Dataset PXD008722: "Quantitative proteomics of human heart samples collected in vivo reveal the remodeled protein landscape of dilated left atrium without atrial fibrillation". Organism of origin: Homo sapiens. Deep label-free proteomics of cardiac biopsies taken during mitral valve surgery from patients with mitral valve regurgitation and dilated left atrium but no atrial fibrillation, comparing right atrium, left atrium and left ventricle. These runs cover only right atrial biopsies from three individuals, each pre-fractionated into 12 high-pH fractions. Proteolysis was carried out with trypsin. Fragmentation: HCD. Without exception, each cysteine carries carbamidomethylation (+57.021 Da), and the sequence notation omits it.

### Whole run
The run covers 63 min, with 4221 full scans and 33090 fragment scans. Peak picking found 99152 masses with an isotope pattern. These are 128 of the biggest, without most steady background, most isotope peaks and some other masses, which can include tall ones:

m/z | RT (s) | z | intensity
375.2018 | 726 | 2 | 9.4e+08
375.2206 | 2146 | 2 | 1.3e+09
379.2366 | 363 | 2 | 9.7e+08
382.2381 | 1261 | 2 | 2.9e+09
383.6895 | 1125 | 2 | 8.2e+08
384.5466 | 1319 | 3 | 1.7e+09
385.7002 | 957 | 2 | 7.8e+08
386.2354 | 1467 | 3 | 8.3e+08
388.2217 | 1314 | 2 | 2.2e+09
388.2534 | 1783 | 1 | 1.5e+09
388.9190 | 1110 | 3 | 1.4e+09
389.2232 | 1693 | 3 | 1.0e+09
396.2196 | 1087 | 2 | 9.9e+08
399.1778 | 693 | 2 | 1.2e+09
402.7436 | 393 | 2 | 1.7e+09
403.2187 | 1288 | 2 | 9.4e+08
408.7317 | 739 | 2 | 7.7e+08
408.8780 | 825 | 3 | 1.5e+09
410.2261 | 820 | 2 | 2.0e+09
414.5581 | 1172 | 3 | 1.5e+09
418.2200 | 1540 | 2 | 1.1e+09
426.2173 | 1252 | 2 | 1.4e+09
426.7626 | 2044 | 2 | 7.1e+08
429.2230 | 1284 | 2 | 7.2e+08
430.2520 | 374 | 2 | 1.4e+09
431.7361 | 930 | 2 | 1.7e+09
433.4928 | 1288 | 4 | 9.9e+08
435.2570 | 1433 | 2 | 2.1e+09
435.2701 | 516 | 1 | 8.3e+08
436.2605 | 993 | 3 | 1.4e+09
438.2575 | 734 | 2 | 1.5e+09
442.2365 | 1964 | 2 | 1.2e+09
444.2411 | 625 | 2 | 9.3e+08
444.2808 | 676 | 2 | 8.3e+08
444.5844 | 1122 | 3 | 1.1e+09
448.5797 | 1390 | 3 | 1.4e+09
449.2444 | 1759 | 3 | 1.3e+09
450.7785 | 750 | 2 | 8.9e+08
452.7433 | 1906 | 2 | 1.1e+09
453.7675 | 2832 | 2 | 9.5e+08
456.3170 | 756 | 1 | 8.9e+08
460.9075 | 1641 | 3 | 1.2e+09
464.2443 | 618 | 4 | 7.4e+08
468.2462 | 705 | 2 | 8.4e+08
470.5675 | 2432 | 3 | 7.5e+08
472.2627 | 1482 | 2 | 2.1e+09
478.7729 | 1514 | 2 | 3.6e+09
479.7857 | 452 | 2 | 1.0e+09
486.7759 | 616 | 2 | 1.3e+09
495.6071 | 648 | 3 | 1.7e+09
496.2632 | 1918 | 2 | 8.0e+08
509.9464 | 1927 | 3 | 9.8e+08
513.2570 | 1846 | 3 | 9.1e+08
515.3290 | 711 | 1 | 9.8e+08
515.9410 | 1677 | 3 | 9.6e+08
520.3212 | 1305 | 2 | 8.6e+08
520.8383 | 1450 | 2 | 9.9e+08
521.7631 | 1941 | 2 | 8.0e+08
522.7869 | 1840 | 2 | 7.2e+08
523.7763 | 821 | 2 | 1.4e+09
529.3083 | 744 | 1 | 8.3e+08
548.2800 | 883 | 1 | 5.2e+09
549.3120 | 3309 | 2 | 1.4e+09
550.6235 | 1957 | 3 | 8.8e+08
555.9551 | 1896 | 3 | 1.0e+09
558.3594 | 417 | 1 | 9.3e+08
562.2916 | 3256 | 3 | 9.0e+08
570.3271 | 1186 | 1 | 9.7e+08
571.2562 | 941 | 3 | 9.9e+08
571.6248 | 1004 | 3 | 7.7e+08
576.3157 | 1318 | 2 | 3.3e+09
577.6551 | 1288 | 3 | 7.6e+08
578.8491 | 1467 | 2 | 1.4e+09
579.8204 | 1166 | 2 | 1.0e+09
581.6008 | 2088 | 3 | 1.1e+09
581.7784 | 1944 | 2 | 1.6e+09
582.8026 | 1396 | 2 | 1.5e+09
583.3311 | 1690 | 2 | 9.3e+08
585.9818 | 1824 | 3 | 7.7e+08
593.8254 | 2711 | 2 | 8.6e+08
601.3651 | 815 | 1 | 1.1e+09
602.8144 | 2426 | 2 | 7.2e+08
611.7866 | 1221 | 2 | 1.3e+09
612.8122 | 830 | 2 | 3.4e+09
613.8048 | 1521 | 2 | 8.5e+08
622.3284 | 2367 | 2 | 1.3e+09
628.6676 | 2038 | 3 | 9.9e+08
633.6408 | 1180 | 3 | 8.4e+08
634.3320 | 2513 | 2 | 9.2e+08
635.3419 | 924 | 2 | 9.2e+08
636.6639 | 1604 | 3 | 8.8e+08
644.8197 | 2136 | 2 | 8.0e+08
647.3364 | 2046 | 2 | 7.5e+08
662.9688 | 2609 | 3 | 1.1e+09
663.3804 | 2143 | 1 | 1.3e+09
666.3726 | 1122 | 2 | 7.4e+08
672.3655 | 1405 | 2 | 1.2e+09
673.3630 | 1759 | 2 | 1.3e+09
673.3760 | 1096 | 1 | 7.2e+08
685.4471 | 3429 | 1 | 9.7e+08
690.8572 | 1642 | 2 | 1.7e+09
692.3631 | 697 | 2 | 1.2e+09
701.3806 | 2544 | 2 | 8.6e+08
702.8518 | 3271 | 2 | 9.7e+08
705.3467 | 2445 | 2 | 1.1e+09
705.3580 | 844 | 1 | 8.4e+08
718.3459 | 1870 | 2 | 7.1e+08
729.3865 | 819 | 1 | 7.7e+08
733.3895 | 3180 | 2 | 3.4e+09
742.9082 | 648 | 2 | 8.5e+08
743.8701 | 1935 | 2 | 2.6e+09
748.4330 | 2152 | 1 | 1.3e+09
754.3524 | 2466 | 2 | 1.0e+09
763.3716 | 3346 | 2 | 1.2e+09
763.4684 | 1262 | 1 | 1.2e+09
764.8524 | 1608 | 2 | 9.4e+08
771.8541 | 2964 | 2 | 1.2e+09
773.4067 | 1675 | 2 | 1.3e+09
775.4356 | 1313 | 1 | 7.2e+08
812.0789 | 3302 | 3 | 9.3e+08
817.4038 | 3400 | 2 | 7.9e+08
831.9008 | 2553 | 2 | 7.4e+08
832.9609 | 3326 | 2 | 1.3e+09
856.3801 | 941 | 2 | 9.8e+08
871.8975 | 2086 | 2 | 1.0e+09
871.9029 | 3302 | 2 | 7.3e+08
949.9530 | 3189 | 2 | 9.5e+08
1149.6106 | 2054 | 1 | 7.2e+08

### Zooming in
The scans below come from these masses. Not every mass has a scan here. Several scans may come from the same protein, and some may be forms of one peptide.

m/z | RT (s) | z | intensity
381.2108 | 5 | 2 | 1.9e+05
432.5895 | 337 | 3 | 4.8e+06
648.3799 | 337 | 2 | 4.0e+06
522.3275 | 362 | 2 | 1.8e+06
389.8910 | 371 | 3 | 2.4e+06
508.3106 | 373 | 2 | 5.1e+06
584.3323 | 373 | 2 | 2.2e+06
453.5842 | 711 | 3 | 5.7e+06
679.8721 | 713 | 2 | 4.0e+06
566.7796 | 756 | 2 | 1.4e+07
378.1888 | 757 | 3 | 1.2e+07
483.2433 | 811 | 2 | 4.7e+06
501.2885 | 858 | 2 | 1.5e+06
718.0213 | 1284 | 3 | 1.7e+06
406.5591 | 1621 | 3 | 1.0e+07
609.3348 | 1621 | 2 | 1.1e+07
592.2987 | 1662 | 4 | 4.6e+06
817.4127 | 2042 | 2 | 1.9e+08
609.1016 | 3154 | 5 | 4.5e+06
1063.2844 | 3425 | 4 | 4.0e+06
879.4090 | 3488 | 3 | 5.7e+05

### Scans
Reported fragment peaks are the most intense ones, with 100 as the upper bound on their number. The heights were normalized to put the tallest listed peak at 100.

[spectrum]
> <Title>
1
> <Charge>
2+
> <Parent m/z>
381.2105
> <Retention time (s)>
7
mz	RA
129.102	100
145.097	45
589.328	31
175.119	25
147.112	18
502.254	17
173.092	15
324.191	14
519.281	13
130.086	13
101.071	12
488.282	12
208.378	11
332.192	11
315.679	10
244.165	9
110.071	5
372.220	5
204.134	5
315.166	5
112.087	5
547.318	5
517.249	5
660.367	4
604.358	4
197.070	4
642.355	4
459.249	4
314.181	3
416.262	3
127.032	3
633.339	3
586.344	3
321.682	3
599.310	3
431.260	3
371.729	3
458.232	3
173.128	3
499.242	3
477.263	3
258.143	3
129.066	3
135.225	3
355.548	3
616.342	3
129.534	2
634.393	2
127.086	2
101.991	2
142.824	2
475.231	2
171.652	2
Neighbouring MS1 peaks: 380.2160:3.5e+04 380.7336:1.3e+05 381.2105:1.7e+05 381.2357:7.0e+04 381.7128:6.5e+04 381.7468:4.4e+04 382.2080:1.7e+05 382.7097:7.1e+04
Marked peaks: 147.112 y1 +K; 204.134 y2 +G; 332.192 y3 +Q; 431.260 y4 +V; 488.282 y5 +G; 589.328 y6 +T; 660.367 y7 +A; 173.092 b2 +TA; 129.102 y1-H2O; 130.086 y1-NH3; 314.181 y3-H2O; 315.166 y3-NH3; 642.355 y7-H2O; 321.682 y7-H2O²⁺; 145.097 a2; 258.143 internal-TGV; 101.071 immonium Q
Best candidate: TATGVQGK 0.99
Protein: Rab GTPase-activating protein 1 (RABGAP1, Q9Y3P9)

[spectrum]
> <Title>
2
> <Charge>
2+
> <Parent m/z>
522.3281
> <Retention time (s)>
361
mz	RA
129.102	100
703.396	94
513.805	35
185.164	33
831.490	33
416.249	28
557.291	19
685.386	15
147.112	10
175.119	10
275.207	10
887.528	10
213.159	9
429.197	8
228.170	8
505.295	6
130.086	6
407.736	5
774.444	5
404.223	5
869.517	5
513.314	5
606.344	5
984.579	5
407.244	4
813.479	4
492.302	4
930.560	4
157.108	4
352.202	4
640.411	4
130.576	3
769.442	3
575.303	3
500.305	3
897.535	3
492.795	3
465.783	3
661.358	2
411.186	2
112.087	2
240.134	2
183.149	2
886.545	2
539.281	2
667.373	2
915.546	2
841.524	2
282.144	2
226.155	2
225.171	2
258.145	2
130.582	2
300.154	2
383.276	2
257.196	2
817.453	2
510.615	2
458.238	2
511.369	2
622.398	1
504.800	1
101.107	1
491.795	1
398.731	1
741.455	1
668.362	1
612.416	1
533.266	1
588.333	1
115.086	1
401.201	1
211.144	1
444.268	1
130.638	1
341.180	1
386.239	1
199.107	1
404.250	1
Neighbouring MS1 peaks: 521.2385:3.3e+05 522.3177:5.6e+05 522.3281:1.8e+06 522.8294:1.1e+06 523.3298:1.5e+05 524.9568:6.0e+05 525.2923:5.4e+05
Marked peaks: 147.112 y1 +K; 275.207 y2 +K; 404.250 y3 +E; 505.295 y4 +T; 606.344 y5 +T; 703.396 y6 +P; 352.202 y6²⁺; 831.490 y7 +K; 416.249 y7²⁺; 930.560 y8 +V; 465.783 y8²⁺; 213.159 b2 +LV; 769.442 b7; 897.535 b8 +K; 129.102 y1-H2O; 130.086 y1-NH3; 257.196 y2-H2O; 386.239 y3-H2O; 588.333 y5-H2O; 685.386 y6-H2O; 813.479 y7-H2O; 407.244 y7-H2O²⁺; 407.736 y7-NH3²⁺; 211.144 b4-NH3²⁺; 185.164 a2; 199.107 internal-PT; 226.155 internal-KP; 228.170 internal-VK; 240.134 internal-EK-H2O; 258.145 internal-EK; 282.144 internal-PTT-H2O; 300.154 internal-PTT; 429.197 internal-PTTE; 557.291 internal-PTTEK; 101.107 immonium K
Best candidate: LVKPTTEKK 0.99
Protein: Ubiquitin-like modifier-activating enzyme 6 (UBA6, A0AVT1)

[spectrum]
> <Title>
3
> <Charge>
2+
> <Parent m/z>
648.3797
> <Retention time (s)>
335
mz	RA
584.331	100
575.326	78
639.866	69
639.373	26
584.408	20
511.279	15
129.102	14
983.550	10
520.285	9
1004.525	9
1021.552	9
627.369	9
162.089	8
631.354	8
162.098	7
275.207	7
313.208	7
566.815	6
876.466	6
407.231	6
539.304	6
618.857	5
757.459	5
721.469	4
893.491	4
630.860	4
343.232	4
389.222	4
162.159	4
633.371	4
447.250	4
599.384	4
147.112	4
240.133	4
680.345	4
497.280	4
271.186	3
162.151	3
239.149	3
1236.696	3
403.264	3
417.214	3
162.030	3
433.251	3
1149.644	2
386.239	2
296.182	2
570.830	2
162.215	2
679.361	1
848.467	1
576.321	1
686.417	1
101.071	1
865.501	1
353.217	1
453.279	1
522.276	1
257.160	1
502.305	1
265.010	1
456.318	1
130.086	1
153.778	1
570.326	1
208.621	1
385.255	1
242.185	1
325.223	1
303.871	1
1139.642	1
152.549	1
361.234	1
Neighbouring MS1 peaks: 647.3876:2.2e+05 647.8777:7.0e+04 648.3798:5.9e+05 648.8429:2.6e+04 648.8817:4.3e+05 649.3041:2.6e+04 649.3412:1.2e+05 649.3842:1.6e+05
Marked peaks: 147.112 y1 +K; 275.207 y2 +K; 403.264 y3 +Q; 599.384 y5 +PV; 686.417 y6 +S; 757.459 y7 +A; 983.550 y9 +PE; 1139.642 y10 +R; 570.326 y10²⁺; 313.208 b2 +RR; 539.304 b4 +PE; 893.491 b8; 447.250 b8²⁺; 1021.552 b9 +Q; 511.279 b9²⁺; 1149.644 b10 +K; 575.326 b10²⁺; 129.102 y1-H2O; 130.086 y1-NH3; 385.255 y3-H2O; 386.239 y3-NH3; 296.182 b2-NH3; 522.276 b4-NH3; 679.361 b6-H2O; 680.345 b6-NH3; 876.466 b8-NH3; 1004.525 b9-NH3; 566.815 b10-NH3²⁺; 865.501 a8; 639.373 precursor-H2O²⁺; 639.866 precursor-NH3²⁺; 257.160 internal-QK; 453.279 internal-PVQK; 101.071 immonium Q
Best candidate: RRPEASPVQKK 0.99
Protein: MAP7 domain-containing protein 1 (MAP7D1, Q3KQU3)

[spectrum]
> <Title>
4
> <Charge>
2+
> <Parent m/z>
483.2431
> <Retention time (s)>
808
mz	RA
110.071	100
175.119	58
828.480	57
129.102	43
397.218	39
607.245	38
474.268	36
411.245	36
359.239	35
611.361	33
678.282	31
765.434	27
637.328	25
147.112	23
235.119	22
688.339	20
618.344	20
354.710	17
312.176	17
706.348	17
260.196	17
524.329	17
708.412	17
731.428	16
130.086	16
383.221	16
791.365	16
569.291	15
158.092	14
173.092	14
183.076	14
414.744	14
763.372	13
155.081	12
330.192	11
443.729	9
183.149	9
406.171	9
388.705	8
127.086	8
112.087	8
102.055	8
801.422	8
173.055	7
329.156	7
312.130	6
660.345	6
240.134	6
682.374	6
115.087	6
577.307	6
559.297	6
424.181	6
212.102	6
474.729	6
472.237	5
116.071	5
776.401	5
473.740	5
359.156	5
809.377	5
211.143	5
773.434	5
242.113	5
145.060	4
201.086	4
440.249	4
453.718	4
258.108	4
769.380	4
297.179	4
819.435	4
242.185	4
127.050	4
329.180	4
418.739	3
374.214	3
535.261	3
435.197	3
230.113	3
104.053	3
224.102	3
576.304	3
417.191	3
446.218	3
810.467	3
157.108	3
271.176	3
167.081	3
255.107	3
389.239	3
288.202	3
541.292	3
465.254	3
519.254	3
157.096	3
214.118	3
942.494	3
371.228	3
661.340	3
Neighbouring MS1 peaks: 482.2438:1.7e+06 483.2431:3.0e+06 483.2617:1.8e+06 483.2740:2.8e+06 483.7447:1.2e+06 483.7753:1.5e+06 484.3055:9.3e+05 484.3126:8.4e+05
Marked peaks: 175.119 y1 +R; 288.202 y2 +L; 359.239 y3 +A; 474.268 y4 +D; 637.328 y5 +Y; 397.218 y6²⁺ +R; 173.055 b2 +GD; 329.156 b3 +R; 607.245 b5 +YD; 678.282 b6 +A; 791.365 b7 +L; 157.108 y1-H2O; 158.092 y1-NH3; 271.176 y2-NH3; 776.401 y6-NH3; 388.705 y6-NH3²⁺; 446.218 y7-NH3²⁺; 312.130 b3-NH3; 145.060 a2; 763.372 a7; 474.729 precursor-NH3²⁺; 435.197 internal-DRY; 112.087 immonium R-NH3
Best candidate: GDRYDALR 0.99
Protein: Ubiquitin-like modifier-activating enzyme 6 (UBA6, A0AVT1)
Likely co-fragmented peptide: HPLTQELK, charge 2, m/z 483.27; its peaks: 147.112 y1; 235.119 b2; 260.196 y2; 389.239 y3; 577.307 b5; 618.344 y5; 706.348 b6; 731.428 y6; 819.435 b7; 828.480 y7

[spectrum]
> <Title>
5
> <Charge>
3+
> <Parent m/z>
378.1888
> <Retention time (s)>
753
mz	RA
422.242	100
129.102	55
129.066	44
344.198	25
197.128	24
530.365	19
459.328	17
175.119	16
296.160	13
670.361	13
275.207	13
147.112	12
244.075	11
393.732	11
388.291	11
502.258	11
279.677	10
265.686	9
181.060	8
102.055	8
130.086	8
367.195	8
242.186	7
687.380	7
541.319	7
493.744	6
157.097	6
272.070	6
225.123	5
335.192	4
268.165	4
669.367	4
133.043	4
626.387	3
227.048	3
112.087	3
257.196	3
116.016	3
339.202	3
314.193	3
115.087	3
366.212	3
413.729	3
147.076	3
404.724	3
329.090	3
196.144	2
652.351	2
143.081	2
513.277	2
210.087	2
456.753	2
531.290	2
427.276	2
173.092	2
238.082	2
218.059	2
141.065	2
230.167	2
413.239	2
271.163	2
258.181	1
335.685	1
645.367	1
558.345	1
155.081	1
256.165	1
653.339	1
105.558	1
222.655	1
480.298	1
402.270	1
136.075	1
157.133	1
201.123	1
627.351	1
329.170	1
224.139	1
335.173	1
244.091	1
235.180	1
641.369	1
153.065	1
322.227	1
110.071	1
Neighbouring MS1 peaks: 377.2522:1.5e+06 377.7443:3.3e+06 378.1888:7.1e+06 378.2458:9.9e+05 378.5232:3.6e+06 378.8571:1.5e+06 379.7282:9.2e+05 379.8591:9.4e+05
Marked peaks: 175.119 y1 +R; 222.655 y3²⁺ +IR; 558.345 y4 +N; 279.677 y4²⁺; 344.198 y5²⁺ +E; 393.732 y6²⁺ +V; 422.242 y7²⁺ +G; 502.258 y8²⁺ +C; 335.173 y8³⁺; 314.193 y2-NH3; 427.276 y3-NH3; 541.319 y4-NH3; 271.163 y4-NH3²⁺; 670.361 y5-NH3; 335.192 y5-H2O²⁺; 335.685 y5-NH3²⁺; 413.239 y7-H2O²⁺; 413.729 y7-NH3²⁺; 493.744 y8-NH3²⁺; 272.070 b2-H2O; 329.090 b3-H2O; 102.055 a1; 129.102 internal-GV-CO; 157.097 internal-GV; 218.059 internal-CG; 244.091 internal-EN; 513.277 internal-ENIR; 112.087 immonium R-NH3; 133.043 immonium C(cam)
Best candidate: ECGVENIRR 0.99
Protein: Ferrochelatase, mitochondrial (FECH, P22830)

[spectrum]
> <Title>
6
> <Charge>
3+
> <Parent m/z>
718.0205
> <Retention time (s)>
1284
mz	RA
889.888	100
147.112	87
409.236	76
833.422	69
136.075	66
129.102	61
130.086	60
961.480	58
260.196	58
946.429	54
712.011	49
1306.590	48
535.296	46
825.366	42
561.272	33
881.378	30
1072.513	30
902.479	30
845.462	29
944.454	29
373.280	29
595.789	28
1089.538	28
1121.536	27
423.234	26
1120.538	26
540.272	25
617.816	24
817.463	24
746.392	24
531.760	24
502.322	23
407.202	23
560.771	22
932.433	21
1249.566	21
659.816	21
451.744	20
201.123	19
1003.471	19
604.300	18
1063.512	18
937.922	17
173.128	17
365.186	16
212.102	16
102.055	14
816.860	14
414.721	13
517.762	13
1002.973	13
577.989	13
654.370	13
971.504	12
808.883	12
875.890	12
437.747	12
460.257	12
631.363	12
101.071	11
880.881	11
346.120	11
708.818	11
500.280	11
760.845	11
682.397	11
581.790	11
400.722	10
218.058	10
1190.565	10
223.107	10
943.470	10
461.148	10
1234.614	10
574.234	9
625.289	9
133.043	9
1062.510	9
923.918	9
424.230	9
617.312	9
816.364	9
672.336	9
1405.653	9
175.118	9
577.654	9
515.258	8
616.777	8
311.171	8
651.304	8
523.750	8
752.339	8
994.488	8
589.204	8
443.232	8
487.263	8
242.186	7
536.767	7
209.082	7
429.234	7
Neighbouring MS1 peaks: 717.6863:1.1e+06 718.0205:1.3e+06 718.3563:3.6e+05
Marked peaks: 147.112 y1 +K; 260.196 y2 +L; 373.280 y3 +L; 502.322 y4 +E; 631.363 y5 +E; 833.422 y7 +DS; 961.480 y8 +Q; 1089.538 y9 +Q; 1249.566 y10 +C; 625.289 y10²⁺; 1306.590 y11 +G; 1405.653 y12 +V; 808.883 y14²⁺ +PN; 994.488 y17²⁺ +SRK; 407.202 b3 +YSR; 535.296 b4 +K; 746.392 b6 +PN; 845.462 b7 +V; 423.234 b7²⁺; 902.479 b8 +G; 451.744 b8²⁺; 1062.510 b9 +C; 531.760 b9²⁺; 1190.565 b10 +Q; 595.789 b10²⁺; 659.816 b11²⁺ +Q; 760.845 b13²⁺ +DS; 825.366 b14²⁺ +E; 889.888 b15²⁺ +E; 946.429 b16²⁺ +L; 1002.973 b17²⁺ +L; 129.102 y1-H2O; 130.086 y1-NH3; 242.186 y2-H2O; 943.470 y8-H2O; 944.454 y8-NH3; 1072.513 y9-NH3; 616.777 y10-NH3²⁺; 365.186 b6-NH3²⁺; 414.721 b7-NH3²⁺; 443.232 b8-NH3²⁺; 651.304 b11-NH3²⁺; 708.818 b12-NH3²⁺; 752.339 b13-NH3²⁺; 816.364 b14-H2O²⁺; 816.860 b14-NH3²⁺; 880.881 b15-H2O²⁺; 881.378 b15-NH3²⁺; 937.922 b16-NH3²⁺; 223.107 a2; 817.463 a7; 712.011 precursor-NH3³⁺; 212.102 internal-PN; 218.058 internal-GC; 311.171 internal-PNV; 346.120 internal-SEE; 461.148 internal-DSEE; 101.071 immonium Q; 102.055 immonium E; 133.043 immonium C(cam); 136.075 immonium Y; 1003.471 b17²⁺ isotope; 1063.512 b9 isotope
Best candidate: YSRKPNVGCQQDSEELLK picked at isotope +1 0.99
Protein: Ubiquitin-like modifier-activating enzyme 6 (UBA6, A0AVT1)

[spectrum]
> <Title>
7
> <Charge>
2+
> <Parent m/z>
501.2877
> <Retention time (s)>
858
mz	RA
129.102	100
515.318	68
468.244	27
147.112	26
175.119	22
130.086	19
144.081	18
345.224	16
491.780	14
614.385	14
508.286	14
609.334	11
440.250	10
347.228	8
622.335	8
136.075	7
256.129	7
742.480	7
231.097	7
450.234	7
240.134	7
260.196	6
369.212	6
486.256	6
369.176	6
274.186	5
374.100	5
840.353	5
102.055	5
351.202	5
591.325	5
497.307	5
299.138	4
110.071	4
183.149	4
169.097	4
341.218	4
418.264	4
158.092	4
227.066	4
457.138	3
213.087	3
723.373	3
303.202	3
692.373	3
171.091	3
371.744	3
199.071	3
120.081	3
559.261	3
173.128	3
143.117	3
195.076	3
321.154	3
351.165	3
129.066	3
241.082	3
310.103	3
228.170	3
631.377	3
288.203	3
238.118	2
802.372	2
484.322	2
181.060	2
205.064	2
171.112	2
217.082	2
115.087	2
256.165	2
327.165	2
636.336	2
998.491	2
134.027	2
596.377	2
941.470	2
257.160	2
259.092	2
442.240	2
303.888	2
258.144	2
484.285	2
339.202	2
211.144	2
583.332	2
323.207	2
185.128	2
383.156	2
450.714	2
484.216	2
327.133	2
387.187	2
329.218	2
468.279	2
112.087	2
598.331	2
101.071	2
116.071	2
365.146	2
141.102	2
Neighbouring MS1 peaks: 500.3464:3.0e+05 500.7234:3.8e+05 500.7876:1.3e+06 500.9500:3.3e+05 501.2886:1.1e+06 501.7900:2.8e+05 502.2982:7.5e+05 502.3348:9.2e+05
Marked peaks: 147.112 y1 +K; 260.196 y2 +L; 347.228 y3 +S; 418.264 y4 +A; 515.318 y5 +P; 614.385 y6 +V; 742.480 y7 +K; 371.744 y7²⁺; 259.092 b2 +EE; 387.187 b3 +K; 486.256 b4 +V; 129.102 y1-H2O; 130.086 y1-NH3; 329.218 y3-H2O; 497.307 y5-H2O; 596.377 y6-H2O; 241.082 b2-H2O; 369.176 b3-H2O; 468.244 b4-H2O; 636.336 b6-H2O; 723.373 b7-H2O; 102.055 a1; 231.097 a2; 491.780 precursor-H2O²⁺; 238.118 internal-PAS-H2O; 256.129 internal-PAS; 369.212 internal-PASL
Best candidate: EEKVPASLK picked at isotope +1 0.99
Protein: Triadin (TRDN, Q13061)

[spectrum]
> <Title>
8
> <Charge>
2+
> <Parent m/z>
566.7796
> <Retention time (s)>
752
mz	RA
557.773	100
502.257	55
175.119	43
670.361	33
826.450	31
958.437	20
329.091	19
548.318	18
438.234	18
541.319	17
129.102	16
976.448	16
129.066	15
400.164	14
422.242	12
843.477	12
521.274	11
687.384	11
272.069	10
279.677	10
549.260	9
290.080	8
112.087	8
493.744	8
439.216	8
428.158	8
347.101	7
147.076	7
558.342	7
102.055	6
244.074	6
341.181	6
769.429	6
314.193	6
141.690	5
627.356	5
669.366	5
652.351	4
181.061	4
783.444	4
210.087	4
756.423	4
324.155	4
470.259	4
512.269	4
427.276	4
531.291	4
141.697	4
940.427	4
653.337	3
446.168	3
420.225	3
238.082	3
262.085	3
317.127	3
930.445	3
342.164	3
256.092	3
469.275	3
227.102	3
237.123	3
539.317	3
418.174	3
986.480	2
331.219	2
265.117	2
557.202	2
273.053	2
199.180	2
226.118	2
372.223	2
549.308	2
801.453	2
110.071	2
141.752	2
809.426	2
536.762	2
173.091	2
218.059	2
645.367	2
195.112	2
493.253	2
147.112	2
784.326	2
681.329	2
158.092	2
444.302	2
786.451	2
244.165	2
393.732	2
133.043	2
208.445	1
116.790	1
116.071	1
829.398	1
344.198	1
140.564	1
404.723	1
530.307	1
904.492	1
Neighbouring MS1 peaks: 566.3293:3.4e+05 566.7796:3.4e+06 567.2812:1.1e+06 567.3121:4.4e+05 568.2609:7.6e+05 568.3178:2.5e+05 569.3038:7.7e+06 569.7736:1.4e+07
Same neutral mass as scan 5, at another charge and at about the same time. Shared peaks include scan 5's y1, y4, y4²⁺, y5²⁺, y6²⁺, y7²⁺ and y8²⁺.
Marked peaks: 175.119 y1 +R; 331.219 y2 +R; 444.302 y3 +I; 558.342 y4 +N; 279.677 y4²⁺; 687.384 y5 +E; 344.198 y5²⁺; 786.451 y6 +V; 393.732 y6²⁺; 843.477 y7 +G; 422.242 y7²⁺; 502.257 y8²⁺ +C; 290.080 b2 +EC; 347.101 b3 +G; 446.168 b4 +V; 958.437 b8; 158.092 y1-NH3; 314.193 y2-NH3; 427.276 y3-NH3; 541.319 y4-NH3; 670.361 y5-NH3; 769.429 y6-NH3; 826.450 y7-NH3; 986.480 y8-NH3; 493.253 y8-H2O²⁺; 493.744 y8-NH3²⁺; 272.069 b2-H2O; 329.091 b3-H2O; 428.158 b4-H2O; 557.202 b5-H2O; 784.326 b7-H2O; 940.427 b8-H2O; 102.055 a1; 262.085 a2; 418.174 a4; 930.445 a8; 557.773 precursor-H2O²⁺; 218.059 internal-CG; 317.127 internal-CGV; 112.087 immonium R-NH3; 133.043 immonium C(cam)
Best candidate: ECGVENIRR 0.99
Protein: Ferrochelatase, mitochondrial (FECH, P22830)

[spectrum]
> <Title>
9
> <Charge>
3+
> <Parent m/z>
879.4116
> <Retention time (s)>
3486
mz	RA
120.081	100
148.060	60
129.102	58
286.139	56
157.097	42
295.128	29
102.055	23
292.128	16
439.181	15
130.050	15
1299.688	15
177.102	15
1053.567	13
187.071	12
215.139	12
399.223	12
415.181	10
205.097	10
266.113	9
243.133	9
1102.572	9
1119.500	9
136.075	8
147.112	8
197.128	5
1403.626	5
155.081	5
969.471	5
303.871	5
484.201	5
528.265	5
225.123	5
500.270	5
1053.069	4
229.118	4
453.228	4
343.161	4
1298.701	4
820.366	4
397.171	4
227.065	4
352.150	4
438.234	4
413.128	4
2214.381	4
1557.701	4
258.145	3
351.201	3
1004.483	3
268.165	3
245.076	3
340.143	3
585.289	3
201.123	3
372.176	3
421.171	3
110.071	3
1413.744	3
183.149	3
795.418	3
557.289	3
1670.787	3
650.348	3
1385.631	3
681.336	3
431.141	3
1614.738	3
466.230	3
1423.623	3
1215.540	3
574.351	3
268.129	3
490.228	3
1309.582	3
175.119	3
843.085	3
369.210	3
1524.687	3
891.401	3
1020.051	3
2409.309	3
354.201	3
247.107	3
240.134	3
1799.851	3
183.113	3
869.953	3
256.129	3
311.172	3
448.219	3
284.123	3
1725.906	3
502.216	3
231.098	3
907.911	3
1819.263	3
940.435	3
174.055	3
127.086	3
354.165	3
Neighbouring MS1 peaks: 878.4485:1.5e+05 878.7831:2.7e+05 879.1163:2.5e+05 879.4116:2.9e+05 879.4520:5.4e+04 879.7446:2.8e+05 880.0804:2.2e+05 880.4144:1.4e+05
Marked peaks: 148.060 y1 +E; 295.128 y2 +F; 352.150 y3 +G; 439.181 y4 +S; 820.366 y7 +HMI; 891.401 y8 +A; 1004.483 y9 +I; 1309.582 y11 +W[Trp->Kynurenin]D; 1423.623 y12 +N; 1524.687 y13 +T; 157.097 b2 +GV; 286.139 b3 +E; 399.223 b4 +I; 528.265 b5 +E; 585.289 b6 +G; 795.418 b8 +PL; 130.050 y1-H2O; 421.171 y4-H2O; 268.129 b3-H2O; 1614.738 b15-H2O; 129.102 a2; 258.145 a3; 500.270 a5; 557.289 a6; 127.086 internal-GP-CO; 155.081 internal-GP; 177.102 internal-GF-CO; 183.113 internal-LS-H2O; 187.071 internal-EG; 201.123 internal-LS; 205.097 internal-GF; 215.139 internal-EI-CO; 225.123 internal-EI-H2O; 229.118 internal-VE; 231.098 internal-TE; 243.133 internal-EI; 266.113 internal-EGP-H2O; 268.165 internal-GPL; 284.123 internal-EGP; 292.128 internal-SGF; 340.143 internal-AHM; 354.165 internal-EIE-H2O; 372.176 internal-EIE; 453.228 internal-IAHM; 490.228 internal-W[Trp->Kynurenin]DIA; 102.055 immonium E; 110.071 immonium H; 120.081 immonium F
Best candidate: GVEIEGPLSTETNW[Trp->Kynurenin]DIAHMISGFE 0.90
Protein: Proteasome subunit beta type-4 (PSMB4, P28070)

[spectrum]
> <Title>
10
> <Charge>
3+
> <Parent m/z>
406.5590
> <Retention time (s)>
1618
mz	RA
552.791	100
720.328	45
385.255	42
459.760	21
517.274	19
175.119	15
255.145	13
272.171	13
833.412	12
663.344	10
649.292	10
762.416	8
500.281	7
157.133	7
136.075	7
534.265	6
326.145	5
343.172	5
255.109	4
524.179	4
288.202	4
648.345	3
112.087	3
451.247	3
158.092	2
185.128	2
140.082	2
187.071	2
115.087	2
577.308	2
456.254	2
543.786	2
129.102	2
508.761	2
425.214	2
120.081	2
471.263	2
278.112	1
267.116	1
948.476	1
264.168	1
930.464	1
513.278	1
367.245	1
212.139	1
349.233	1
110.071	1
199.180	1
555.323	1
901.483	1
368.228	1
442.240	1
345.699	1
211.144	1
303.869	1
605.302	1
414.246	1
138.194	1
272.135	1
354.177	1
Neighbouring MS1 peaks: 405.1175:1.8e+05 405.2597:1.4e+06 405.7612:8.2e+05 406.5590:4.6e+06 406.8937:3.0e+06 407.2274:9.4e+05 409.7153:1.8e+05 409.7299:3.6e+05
Marked peaks: 175.119 y1 +R; 272.171 y2 +P; 385.255 y3 +I; 500.281 y4 +D; 663.344 y5 +Y; 762.416 y6 +V; 459.760 y7²⁺ +R; 517.274 y8²⁺ +D; 552.791 y9²⁺ +A; 185.128 b2 +IA; 456.254 b4 +DR; 555.323 b5 +V; 833.412 b7 +YD; 158.092 y1-NH3; 255.145 y2-NH3; 367.245 y3-H2O; 368.228 y3-NH3; 901.483 y7-NH3; 451.247 y7-NH3²⁺; 508.761 y8-NH3²⁺; 543.786 y9-H2O²⁺; 513.278 b9-H2O²⁺; 157.133 a2; 187.071 internal-AD; 211.144 internal-IP; 272.135 internal-DR; 343.172 internal-ADR; 442.240 internal-ADRV; 534.265 internal-DRVY; 112.087 immonium R-NH3; 136.075 immonium Y
Best candidate: IADRVYDIPR 0.99
Protein: Arginine-hydroxylase NDUFAF5, mitochondrial (NDUFAF5, Q5TEU4)

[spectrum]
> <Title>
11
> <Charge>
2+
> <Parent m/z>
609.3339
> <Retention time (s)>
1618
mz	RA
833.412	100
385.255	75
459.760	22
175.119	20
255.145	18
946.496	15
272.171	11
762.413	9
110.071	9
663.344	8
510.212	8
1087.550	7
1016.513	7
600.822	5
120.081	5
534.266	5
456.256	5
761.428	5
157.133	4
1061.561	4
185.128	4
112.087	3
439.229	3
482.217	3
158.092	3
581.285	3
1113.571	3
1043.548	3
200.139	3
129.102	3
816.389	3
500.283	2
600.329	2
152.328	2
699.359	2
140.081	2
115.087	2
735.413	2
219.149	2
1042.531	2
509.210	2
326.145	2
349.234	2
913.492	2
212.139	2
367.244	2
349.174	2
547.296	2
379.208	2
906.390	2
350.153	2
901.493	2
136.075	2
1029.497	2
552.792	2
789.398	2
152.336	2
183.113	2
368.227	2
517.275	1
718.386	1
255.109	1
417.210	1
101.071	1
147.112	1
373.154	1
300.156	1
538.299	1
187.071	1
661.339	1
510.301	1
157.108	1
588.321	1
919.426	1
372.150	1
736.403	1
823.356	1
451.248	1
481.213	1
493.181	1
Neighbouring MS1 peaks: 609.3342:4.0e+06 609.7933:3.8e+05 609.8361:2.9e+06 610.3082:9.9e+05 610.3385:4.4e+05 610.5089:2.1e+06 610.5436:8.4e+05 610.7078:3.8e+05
The same neutral mass as scan 10, at another charge and at about the same time. The peaks in common include that scan's y2, y3, y4, y5, y6, y7²⁺, y8²⁺ and y9²⁺.
Marked peaks: 175.119 y1 +R; 272.171 y2 +P; 385.255 y3 +I; 500.283 y4 +D; 663.344 y5 +Y; 762.413 y6 +V; 459.760 y7²⁺ +R; 517.275 y8²⁺ +D; 552.792 y9²⁺ +A; 185.128 b2 +IA; 300.156 b3 +D; 456.256 b4 +R; 718.386 b6 +VY; 833.412 b7 +D; 417.210 b7²⁺; 946.496 b8 +I; 1043.548 b9 +P; 157.108 y1-H2O; 158.092 y1-NH3; 255.145 y2-NH3; 367.244 y3-H2O; 368.227 y3-NH3; 901.493 y7-NH3; 451.248 y7-NH3²⁺; 1016.513 y8-NH3; 1087.550 y9-NH3; 439.229 b4-NH3; 538.299 b5-NH3; 816.389 b7-NH3; 157.133 a2; 600.329 precursor-H2O²⁺; 600.822 precursor-NH3²⁺; 187.071 internal-AD; 534.266 internal-DRVY; 112.087 immonium R-NH3; 136.075 immonium Y
Best candidate: IADRVYDIPR 0.99
Protein: Arginine-hydroxylase NDUFAF5, mitochondrial (NDUFAF5, Q5TEU4)

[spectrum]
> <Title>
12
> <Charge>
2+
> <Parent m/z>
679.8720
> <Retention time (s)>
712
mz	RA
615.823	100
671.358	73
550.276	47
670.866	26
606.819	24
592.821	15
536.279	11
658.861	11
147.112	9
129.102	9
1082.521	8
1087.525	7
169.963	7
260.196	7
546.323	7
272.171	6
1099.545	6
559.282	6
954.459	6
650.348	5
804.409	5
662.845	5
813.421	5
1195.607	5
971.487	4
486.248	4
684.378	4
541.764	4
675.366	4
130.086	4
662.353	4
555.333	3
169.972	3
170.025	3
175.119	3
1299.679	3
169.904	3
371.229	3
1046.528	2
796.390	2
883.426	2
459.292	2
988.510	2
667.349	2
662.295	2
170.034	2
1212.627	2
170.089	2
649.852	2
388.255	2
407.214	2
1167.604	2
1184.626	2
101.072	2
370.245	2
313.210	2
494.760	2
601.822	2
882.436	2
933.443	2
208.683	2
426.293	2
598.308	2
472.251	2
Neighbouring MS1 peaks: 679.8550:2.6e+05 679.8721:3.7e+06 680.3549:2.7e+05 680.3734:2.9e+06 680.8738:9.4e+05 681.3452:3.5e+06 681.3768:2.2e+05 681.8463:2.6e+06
Marked peaks: 147.112 y1 +K; 260.196 y2 +L; 388.255 y3 +Q; 459.292 y4 +A; 546.323 y5 +S; 675.366 y6 +E; 804.409 y7 +E; 933.443 y8 +E; 1046.528 y9 +L; 601.822 y10²⁺ +R; 313.210 b2 +RR; 426.293 b3 +L; 555.333 b4 +E; 684.378 b5 +E; 813.421 b6 +E; 407.214 b6²⁺; 971.487 b8 +SA; 486.248 b8²⁺; 1099.545 b9 +Q; 550.276 b9²⁺; 1212.627 b10 +L; 606.819 b10²⁺; 129.102 y1-H2O; 130.086 y1-NH3; 370.245 y3-H2O; 371.229 y3-NH3; 1184.626 y10-H2O; 592.821 y10-H2O²⁺; 667.349 b5-NH3; 796.390 b6-NH3; 882.436 b7-H2O; 883.426 b7-NH3; 954.459 b8-NH3; 1082.521 b9-NH3; 541.764 b9-NH3²⁺; 1195.607 b10-NH3; 598.308 b10-NH3²⁺; 670.866 precursor-H2O²⁺; 671.358 precursor-NH3²⁺; 101.072 immonium Q
Best candidate: RRLEEESAQLK 0.99
Protein: Rab GTPase-activating protein 1 (RABGAP1, Q9Y3P9)

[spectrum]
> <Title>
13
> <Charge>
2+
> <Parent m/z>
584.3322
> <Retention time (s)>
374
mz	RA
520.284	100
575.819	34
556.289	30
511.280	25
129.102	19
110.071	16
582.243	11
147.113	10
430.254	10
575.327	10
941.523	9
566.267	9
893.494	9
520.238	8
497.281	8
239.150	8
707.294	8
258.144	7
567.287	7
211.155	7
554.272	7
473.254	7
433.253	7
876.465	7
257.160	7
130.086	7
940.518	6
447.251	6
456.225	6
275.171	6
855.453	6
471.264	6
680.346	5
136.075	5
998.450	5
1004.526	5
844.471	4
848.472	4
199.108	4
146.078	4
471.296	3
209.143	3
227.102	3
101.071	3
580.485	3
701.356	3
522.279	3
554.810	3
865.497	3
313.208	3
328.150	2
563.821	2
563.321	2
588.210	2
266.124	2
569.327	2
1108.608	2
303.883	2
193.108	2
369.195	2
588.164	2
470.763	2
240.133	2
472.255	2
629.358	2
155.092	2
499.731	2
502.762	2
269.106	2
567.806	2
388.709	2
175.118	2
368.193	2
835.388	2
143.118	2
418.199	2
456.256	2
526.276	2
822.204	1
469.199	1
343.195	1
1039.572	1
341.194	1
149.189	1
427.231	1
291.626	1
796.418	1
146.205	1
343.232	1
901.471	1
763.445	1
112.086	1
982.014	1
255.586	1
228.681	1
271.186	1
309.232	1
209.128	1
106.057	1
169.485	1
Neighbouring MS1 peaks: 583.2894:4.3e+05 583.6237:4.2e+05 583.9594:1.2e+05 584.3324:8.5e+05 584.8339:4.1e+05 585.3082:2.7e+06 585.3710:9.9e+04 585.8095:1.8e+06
Against scan 3, this peptide measures about 128.10 Da lighter. The peaks in common include that scan's b2, b8, b8²⁺, b9²⁺ and y1. Moved by the same mass: that scan's y3 to 275.171 (y2 here), y5 to 471.296 (y4 here), y7 to 629.358 (y6 here), y9 to 855.453 (y8 here).
Marked peaks: 147.113 y1 +K; 275.171 y2 +Q; 471.296 y4 +PV; 629.358 y6 +AS; 855.453 y8 +PE; 313.208 b2 +RR; 893.494 b8; 447.251 b8²⁺; 511.280 b9²⁺ +Q; 129.102 y1-H2O; 130.086 y1-NH3; 257.160 y2-H2O; 258.144 y2-NH3; 497.281 y9-H2O²⁺; 522.279 b4-NH3; 680.346 b6-NH3; 388.709 b7-H2O²⁺; 876.465 b8-NH3; 1004.526 b9-NH3; 502.762 b9-NH3²⁺; 865.497 a8; 575.327 precursor-H2O²⁺; 575.819 precursor-NH3²⁺; 101.071 immonium Q; 112.086 immonium R-NH3
Best candidate: RRPEASPVQK 0.95
Protein: MAP7 domain-containing protein 1 (MAP7D1, Q3KQU3)

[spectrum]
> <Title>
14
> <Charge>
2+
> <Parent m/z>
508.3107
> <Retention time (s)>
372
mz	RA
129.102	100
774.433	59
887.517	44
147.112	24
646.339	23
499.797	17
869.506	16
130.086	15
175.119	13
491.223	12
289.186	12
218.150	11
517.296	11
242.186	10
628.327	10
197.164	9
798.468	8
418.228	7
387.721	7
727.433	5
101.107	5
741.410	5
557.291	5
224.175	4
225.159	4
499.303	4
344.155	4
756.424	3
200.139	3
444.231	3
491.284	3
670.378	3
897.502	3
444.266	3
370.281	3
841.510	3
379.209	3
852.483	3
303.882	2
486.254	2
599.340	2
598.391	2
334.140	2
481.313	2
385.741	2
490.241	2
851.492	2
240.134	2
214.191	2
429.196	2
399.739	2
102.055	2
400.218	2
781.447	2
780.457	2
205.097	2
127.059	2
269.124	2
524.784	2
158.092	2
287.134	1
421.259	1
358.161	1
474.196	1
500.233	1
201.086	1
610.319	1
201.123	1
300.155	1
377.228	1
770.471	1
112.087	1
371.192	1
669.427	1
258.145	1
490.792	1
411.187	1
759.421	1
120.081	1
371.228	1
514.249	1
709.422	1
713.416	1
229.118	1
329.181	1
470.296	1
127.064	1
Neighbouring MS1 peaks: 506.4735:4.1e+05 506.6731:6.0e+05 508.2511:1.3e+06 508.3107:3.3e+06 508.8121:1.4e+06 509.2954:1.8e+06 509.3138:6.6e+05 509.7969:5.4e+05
Marked peaks: 147.112 y1 +K; 218.150 y2 +A; 289.186 y3 +A; 418.228 y4 +E; 517.296 y5 +V; 646.339 y6 +E; 774.433 y7 +K; 387.721 y7²⁺; 887.517 y8 +L; 444.266 y8²⁺; 242.186 b2 +KL; 370.281 b3 +K; 598.391 b5 +EV; 727.433 b6 +E; 798.468 b7 +A; 399.739 b7²⁺; 869.506 b8 +A; 129.102 y1-H2O; 130.086 y1-NH3; 200.139 y2-H2O; 201.123 y2-NH3; 400.218 y4-H2O; 628.327 y6-H2O; 756.424 y7-H2O; 379.209 y7-NH3²⁺; 224.175 b2-H2O; 225.159 b2-NH3; 481.313 b4-H2O; 709.422 b6-H2O; 780.457 b7-H2O; 781.447 b7-NH3; 851.492 b8-H2O; 852.483 b8-NH3; 101.107 a1; 214.191 a2; 770.471 a7; 841.510 a8; 499.303 precursor-H2O²⁺; 499.797 precursor-NH3²⁺; 201.086 internal-EA; 229.118 internal-EV; 240.134 internal-KE-H2O; 258.145 internal-KE; 300.155 internal-VEA; 358.161 internal-EVE; 371.192 internal-VEAA; 371.228 internal-LKE; 429.196 internal-EVEA; 470.296 internal-LKEV; 486.254 internal-KEVE; 102.055 immonium E
Best candidate: KLKEVEAAK 0.99
Protein: Protein kinase C and casein kinase substrate in neurons protein 2 (PACSIN2, Q9UNF0)

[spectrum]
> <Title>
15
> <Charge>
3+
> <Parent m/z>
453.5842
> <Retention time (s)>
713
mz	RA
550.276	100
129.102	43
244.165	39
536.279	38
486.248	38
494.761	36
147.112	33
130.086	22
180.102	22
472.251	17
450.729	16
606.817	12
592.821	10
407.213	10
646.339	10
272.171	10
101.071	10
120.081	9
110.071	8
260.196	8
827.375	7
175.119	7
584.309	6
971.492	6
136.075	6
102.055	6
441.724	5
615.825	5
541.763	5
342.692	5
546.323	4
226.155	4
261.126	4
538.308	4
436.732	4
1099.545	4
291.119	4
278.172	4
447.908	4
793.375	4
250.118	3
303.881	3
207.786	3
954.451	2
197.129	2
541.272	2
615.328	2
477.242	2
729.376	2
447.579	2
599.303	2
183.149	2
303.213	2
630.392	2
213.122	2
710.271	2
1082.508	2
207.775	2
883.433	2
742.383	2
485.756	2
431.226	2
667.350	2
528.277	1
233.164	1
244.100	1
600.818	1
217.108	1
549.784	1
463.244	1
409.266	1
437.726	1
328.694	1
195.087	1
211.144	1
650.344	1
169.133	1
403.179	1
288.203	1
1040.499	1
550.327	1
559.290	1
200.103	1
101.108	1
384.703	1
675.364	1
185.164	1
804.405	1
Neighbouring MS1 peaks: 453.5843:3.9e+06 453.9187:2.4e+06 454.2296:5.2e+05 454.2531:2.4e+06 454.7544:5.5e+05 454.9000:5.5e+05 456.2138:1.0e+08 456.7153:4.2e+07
The same neutral mass as scan 12, at another charge and at about the same time. Recurring here: that scan's b9, b9²⁺, b10²⁺, y1, y2, y5, y6 and y7.
Marked peaks: 147.112 y1 +K; 260.196 y2 +L; 546.323 y5 +SAQ; 675.364 y6 +E; 804.405 y7 +E; 278.172 b4²⁺; 342.692 b5²⁺ +E; 407.213 b6²⁺ +E; 450.729 b7²⁺ +S; 971.492 b8 +A; 486.248 b8²⁺; 1099.545 b9 +Q; 550.276 b9²⁺; 606.817 b10²⁺ +L; 129.102 y1-H2O; 130.086 y1-NH3; 592.821 y10-H2O²⁺; 409.266 b3-NH3; 538.308 b4-NH3; 667.350 b5-NH3; 441.724 b7-H2O²⁺; 477.242 b8-H2O²⁺; 541.272 b9-H2O²⁺; 541.763 b9-NH3²⁺; 447.579 precursor-H2O³⁺; 447.908 precursor-NH3³⁺; 200.103 internal-AQ; 528.277 internal-RLEE; 101.071 immonium Q; 101.108 immonium K; 102.055 immonium E
Best candidate: RRLEEESAQLK 0.99
Protein: Rab GTPase-activating protein 1 (RABGAP1, Q9Y3P9)

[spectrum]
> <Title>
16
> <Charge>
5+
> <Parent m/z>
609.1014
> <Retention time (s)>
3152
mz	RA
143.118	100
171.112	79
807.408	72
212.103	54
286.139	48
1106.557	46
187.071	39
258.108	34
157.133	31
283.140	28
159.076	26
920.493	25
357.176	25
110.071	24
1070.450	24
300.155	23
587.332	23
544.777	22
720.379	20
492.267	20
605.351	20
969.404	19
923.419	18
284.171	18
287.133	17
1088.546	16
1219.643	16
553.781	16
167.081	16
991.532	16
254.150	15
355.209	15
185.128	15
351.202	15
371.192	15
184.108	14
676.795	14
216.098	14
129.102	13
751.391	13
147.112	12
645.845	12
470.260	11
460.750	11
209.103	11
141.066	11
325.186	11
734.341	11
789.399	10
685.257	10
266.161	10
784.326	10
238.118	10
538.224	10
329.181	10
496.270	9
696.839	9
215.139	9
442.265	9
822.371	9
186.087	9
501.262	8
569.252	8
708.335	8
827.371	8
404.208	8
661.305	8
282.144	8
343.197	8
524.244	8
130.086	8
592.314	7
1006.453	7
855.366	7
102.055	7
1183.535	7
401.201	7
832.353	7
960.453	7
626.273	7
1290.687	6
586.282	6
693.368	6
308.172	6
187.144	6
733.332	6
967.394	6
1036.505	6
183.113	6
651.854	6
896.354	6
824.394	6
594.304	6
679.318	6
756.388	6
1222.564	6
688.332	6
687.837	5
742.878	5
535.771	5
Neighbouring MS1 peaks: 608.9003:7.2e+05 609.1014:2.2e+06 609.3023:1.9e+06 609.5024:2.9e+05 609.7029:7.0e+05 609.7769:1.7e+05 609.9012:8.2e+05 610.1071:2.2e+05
Marked peaks: -
Best candidate: no reliable match

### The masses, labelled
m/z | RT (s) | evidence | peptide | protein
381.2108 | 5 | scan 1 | TATGVQGK | RABGAP1
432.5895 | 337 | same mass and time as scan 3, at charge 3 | RRPEASPVQKK | MAP7D1
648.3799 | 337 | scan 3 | RRPEASPVQKK | MAP7D1
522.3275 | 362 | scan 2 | LVKPTTEKK | UBA6
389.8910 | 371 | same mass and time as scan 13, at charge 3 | RRPEASPVQK | MAP7D1
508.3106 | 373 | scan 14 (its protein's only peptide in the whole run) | KLKEVEAAK | PACSIN2 (rests on one peptide)
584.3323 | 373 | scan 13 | RRPEASPVQK | MAP7D1
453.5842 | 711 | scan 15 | RRLEEESAQLK | RABGAP1
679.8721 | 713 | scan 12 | RRLEEESAQLK | RABGAP1
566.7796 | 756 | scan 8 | ECGVENIRR | FECH
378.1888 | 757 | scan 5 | ECGVENIRR | FECH
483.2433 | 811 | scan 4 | GDRYDALR | UBA6
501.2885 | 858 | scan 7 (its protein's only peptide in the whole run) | EEKVPASLK picked at isotope +1 | TRDN (rests on one peptide)
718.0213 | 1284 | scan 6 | YSRKPNVGCQQDSEELLK picked at isotope +1 | UBA6
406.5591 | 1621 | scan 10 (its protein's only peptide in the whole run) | IADRVYDIPR | NDUFAF5 (rests on one peptide)
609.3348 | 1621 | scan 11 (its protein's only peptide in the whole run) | IADRVYDIPR | NDUFAF5 (rests on one peptide)
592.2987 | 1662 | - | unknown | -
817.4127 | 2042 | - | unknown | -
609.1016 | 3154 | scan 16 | unknown | -
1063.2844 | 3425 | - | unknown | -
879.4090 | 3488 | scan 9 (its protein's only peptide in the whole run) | GVEIEGPLSTETNW[Trp->Kynurenin]DIAHMISGFE | PSMB4 (rests on one peptide)

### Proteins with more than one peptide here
- Scans 1, 12 and 15: 2 peptides of Rab GTPase-activating protein 1 (RABGAP1, Q9Y3P9). These scans cover residues 903-913 and 1059-1066 of its 1069 residues.
- Scans 2, 4 and 6: 3 peptides of Ubiquitin-like modifier-activating enzyme 6 (UBA6, A0AVT1). These scans cover residues 339-356, 440-447 and 1012-1020 of its 1052 residues.
- Scans 3 and 13: 2 peptides of MAP7 domain-containing protein 1 (MAP7D1, Q3KQU3). These scans cover residues 405-415 of its 841 residues.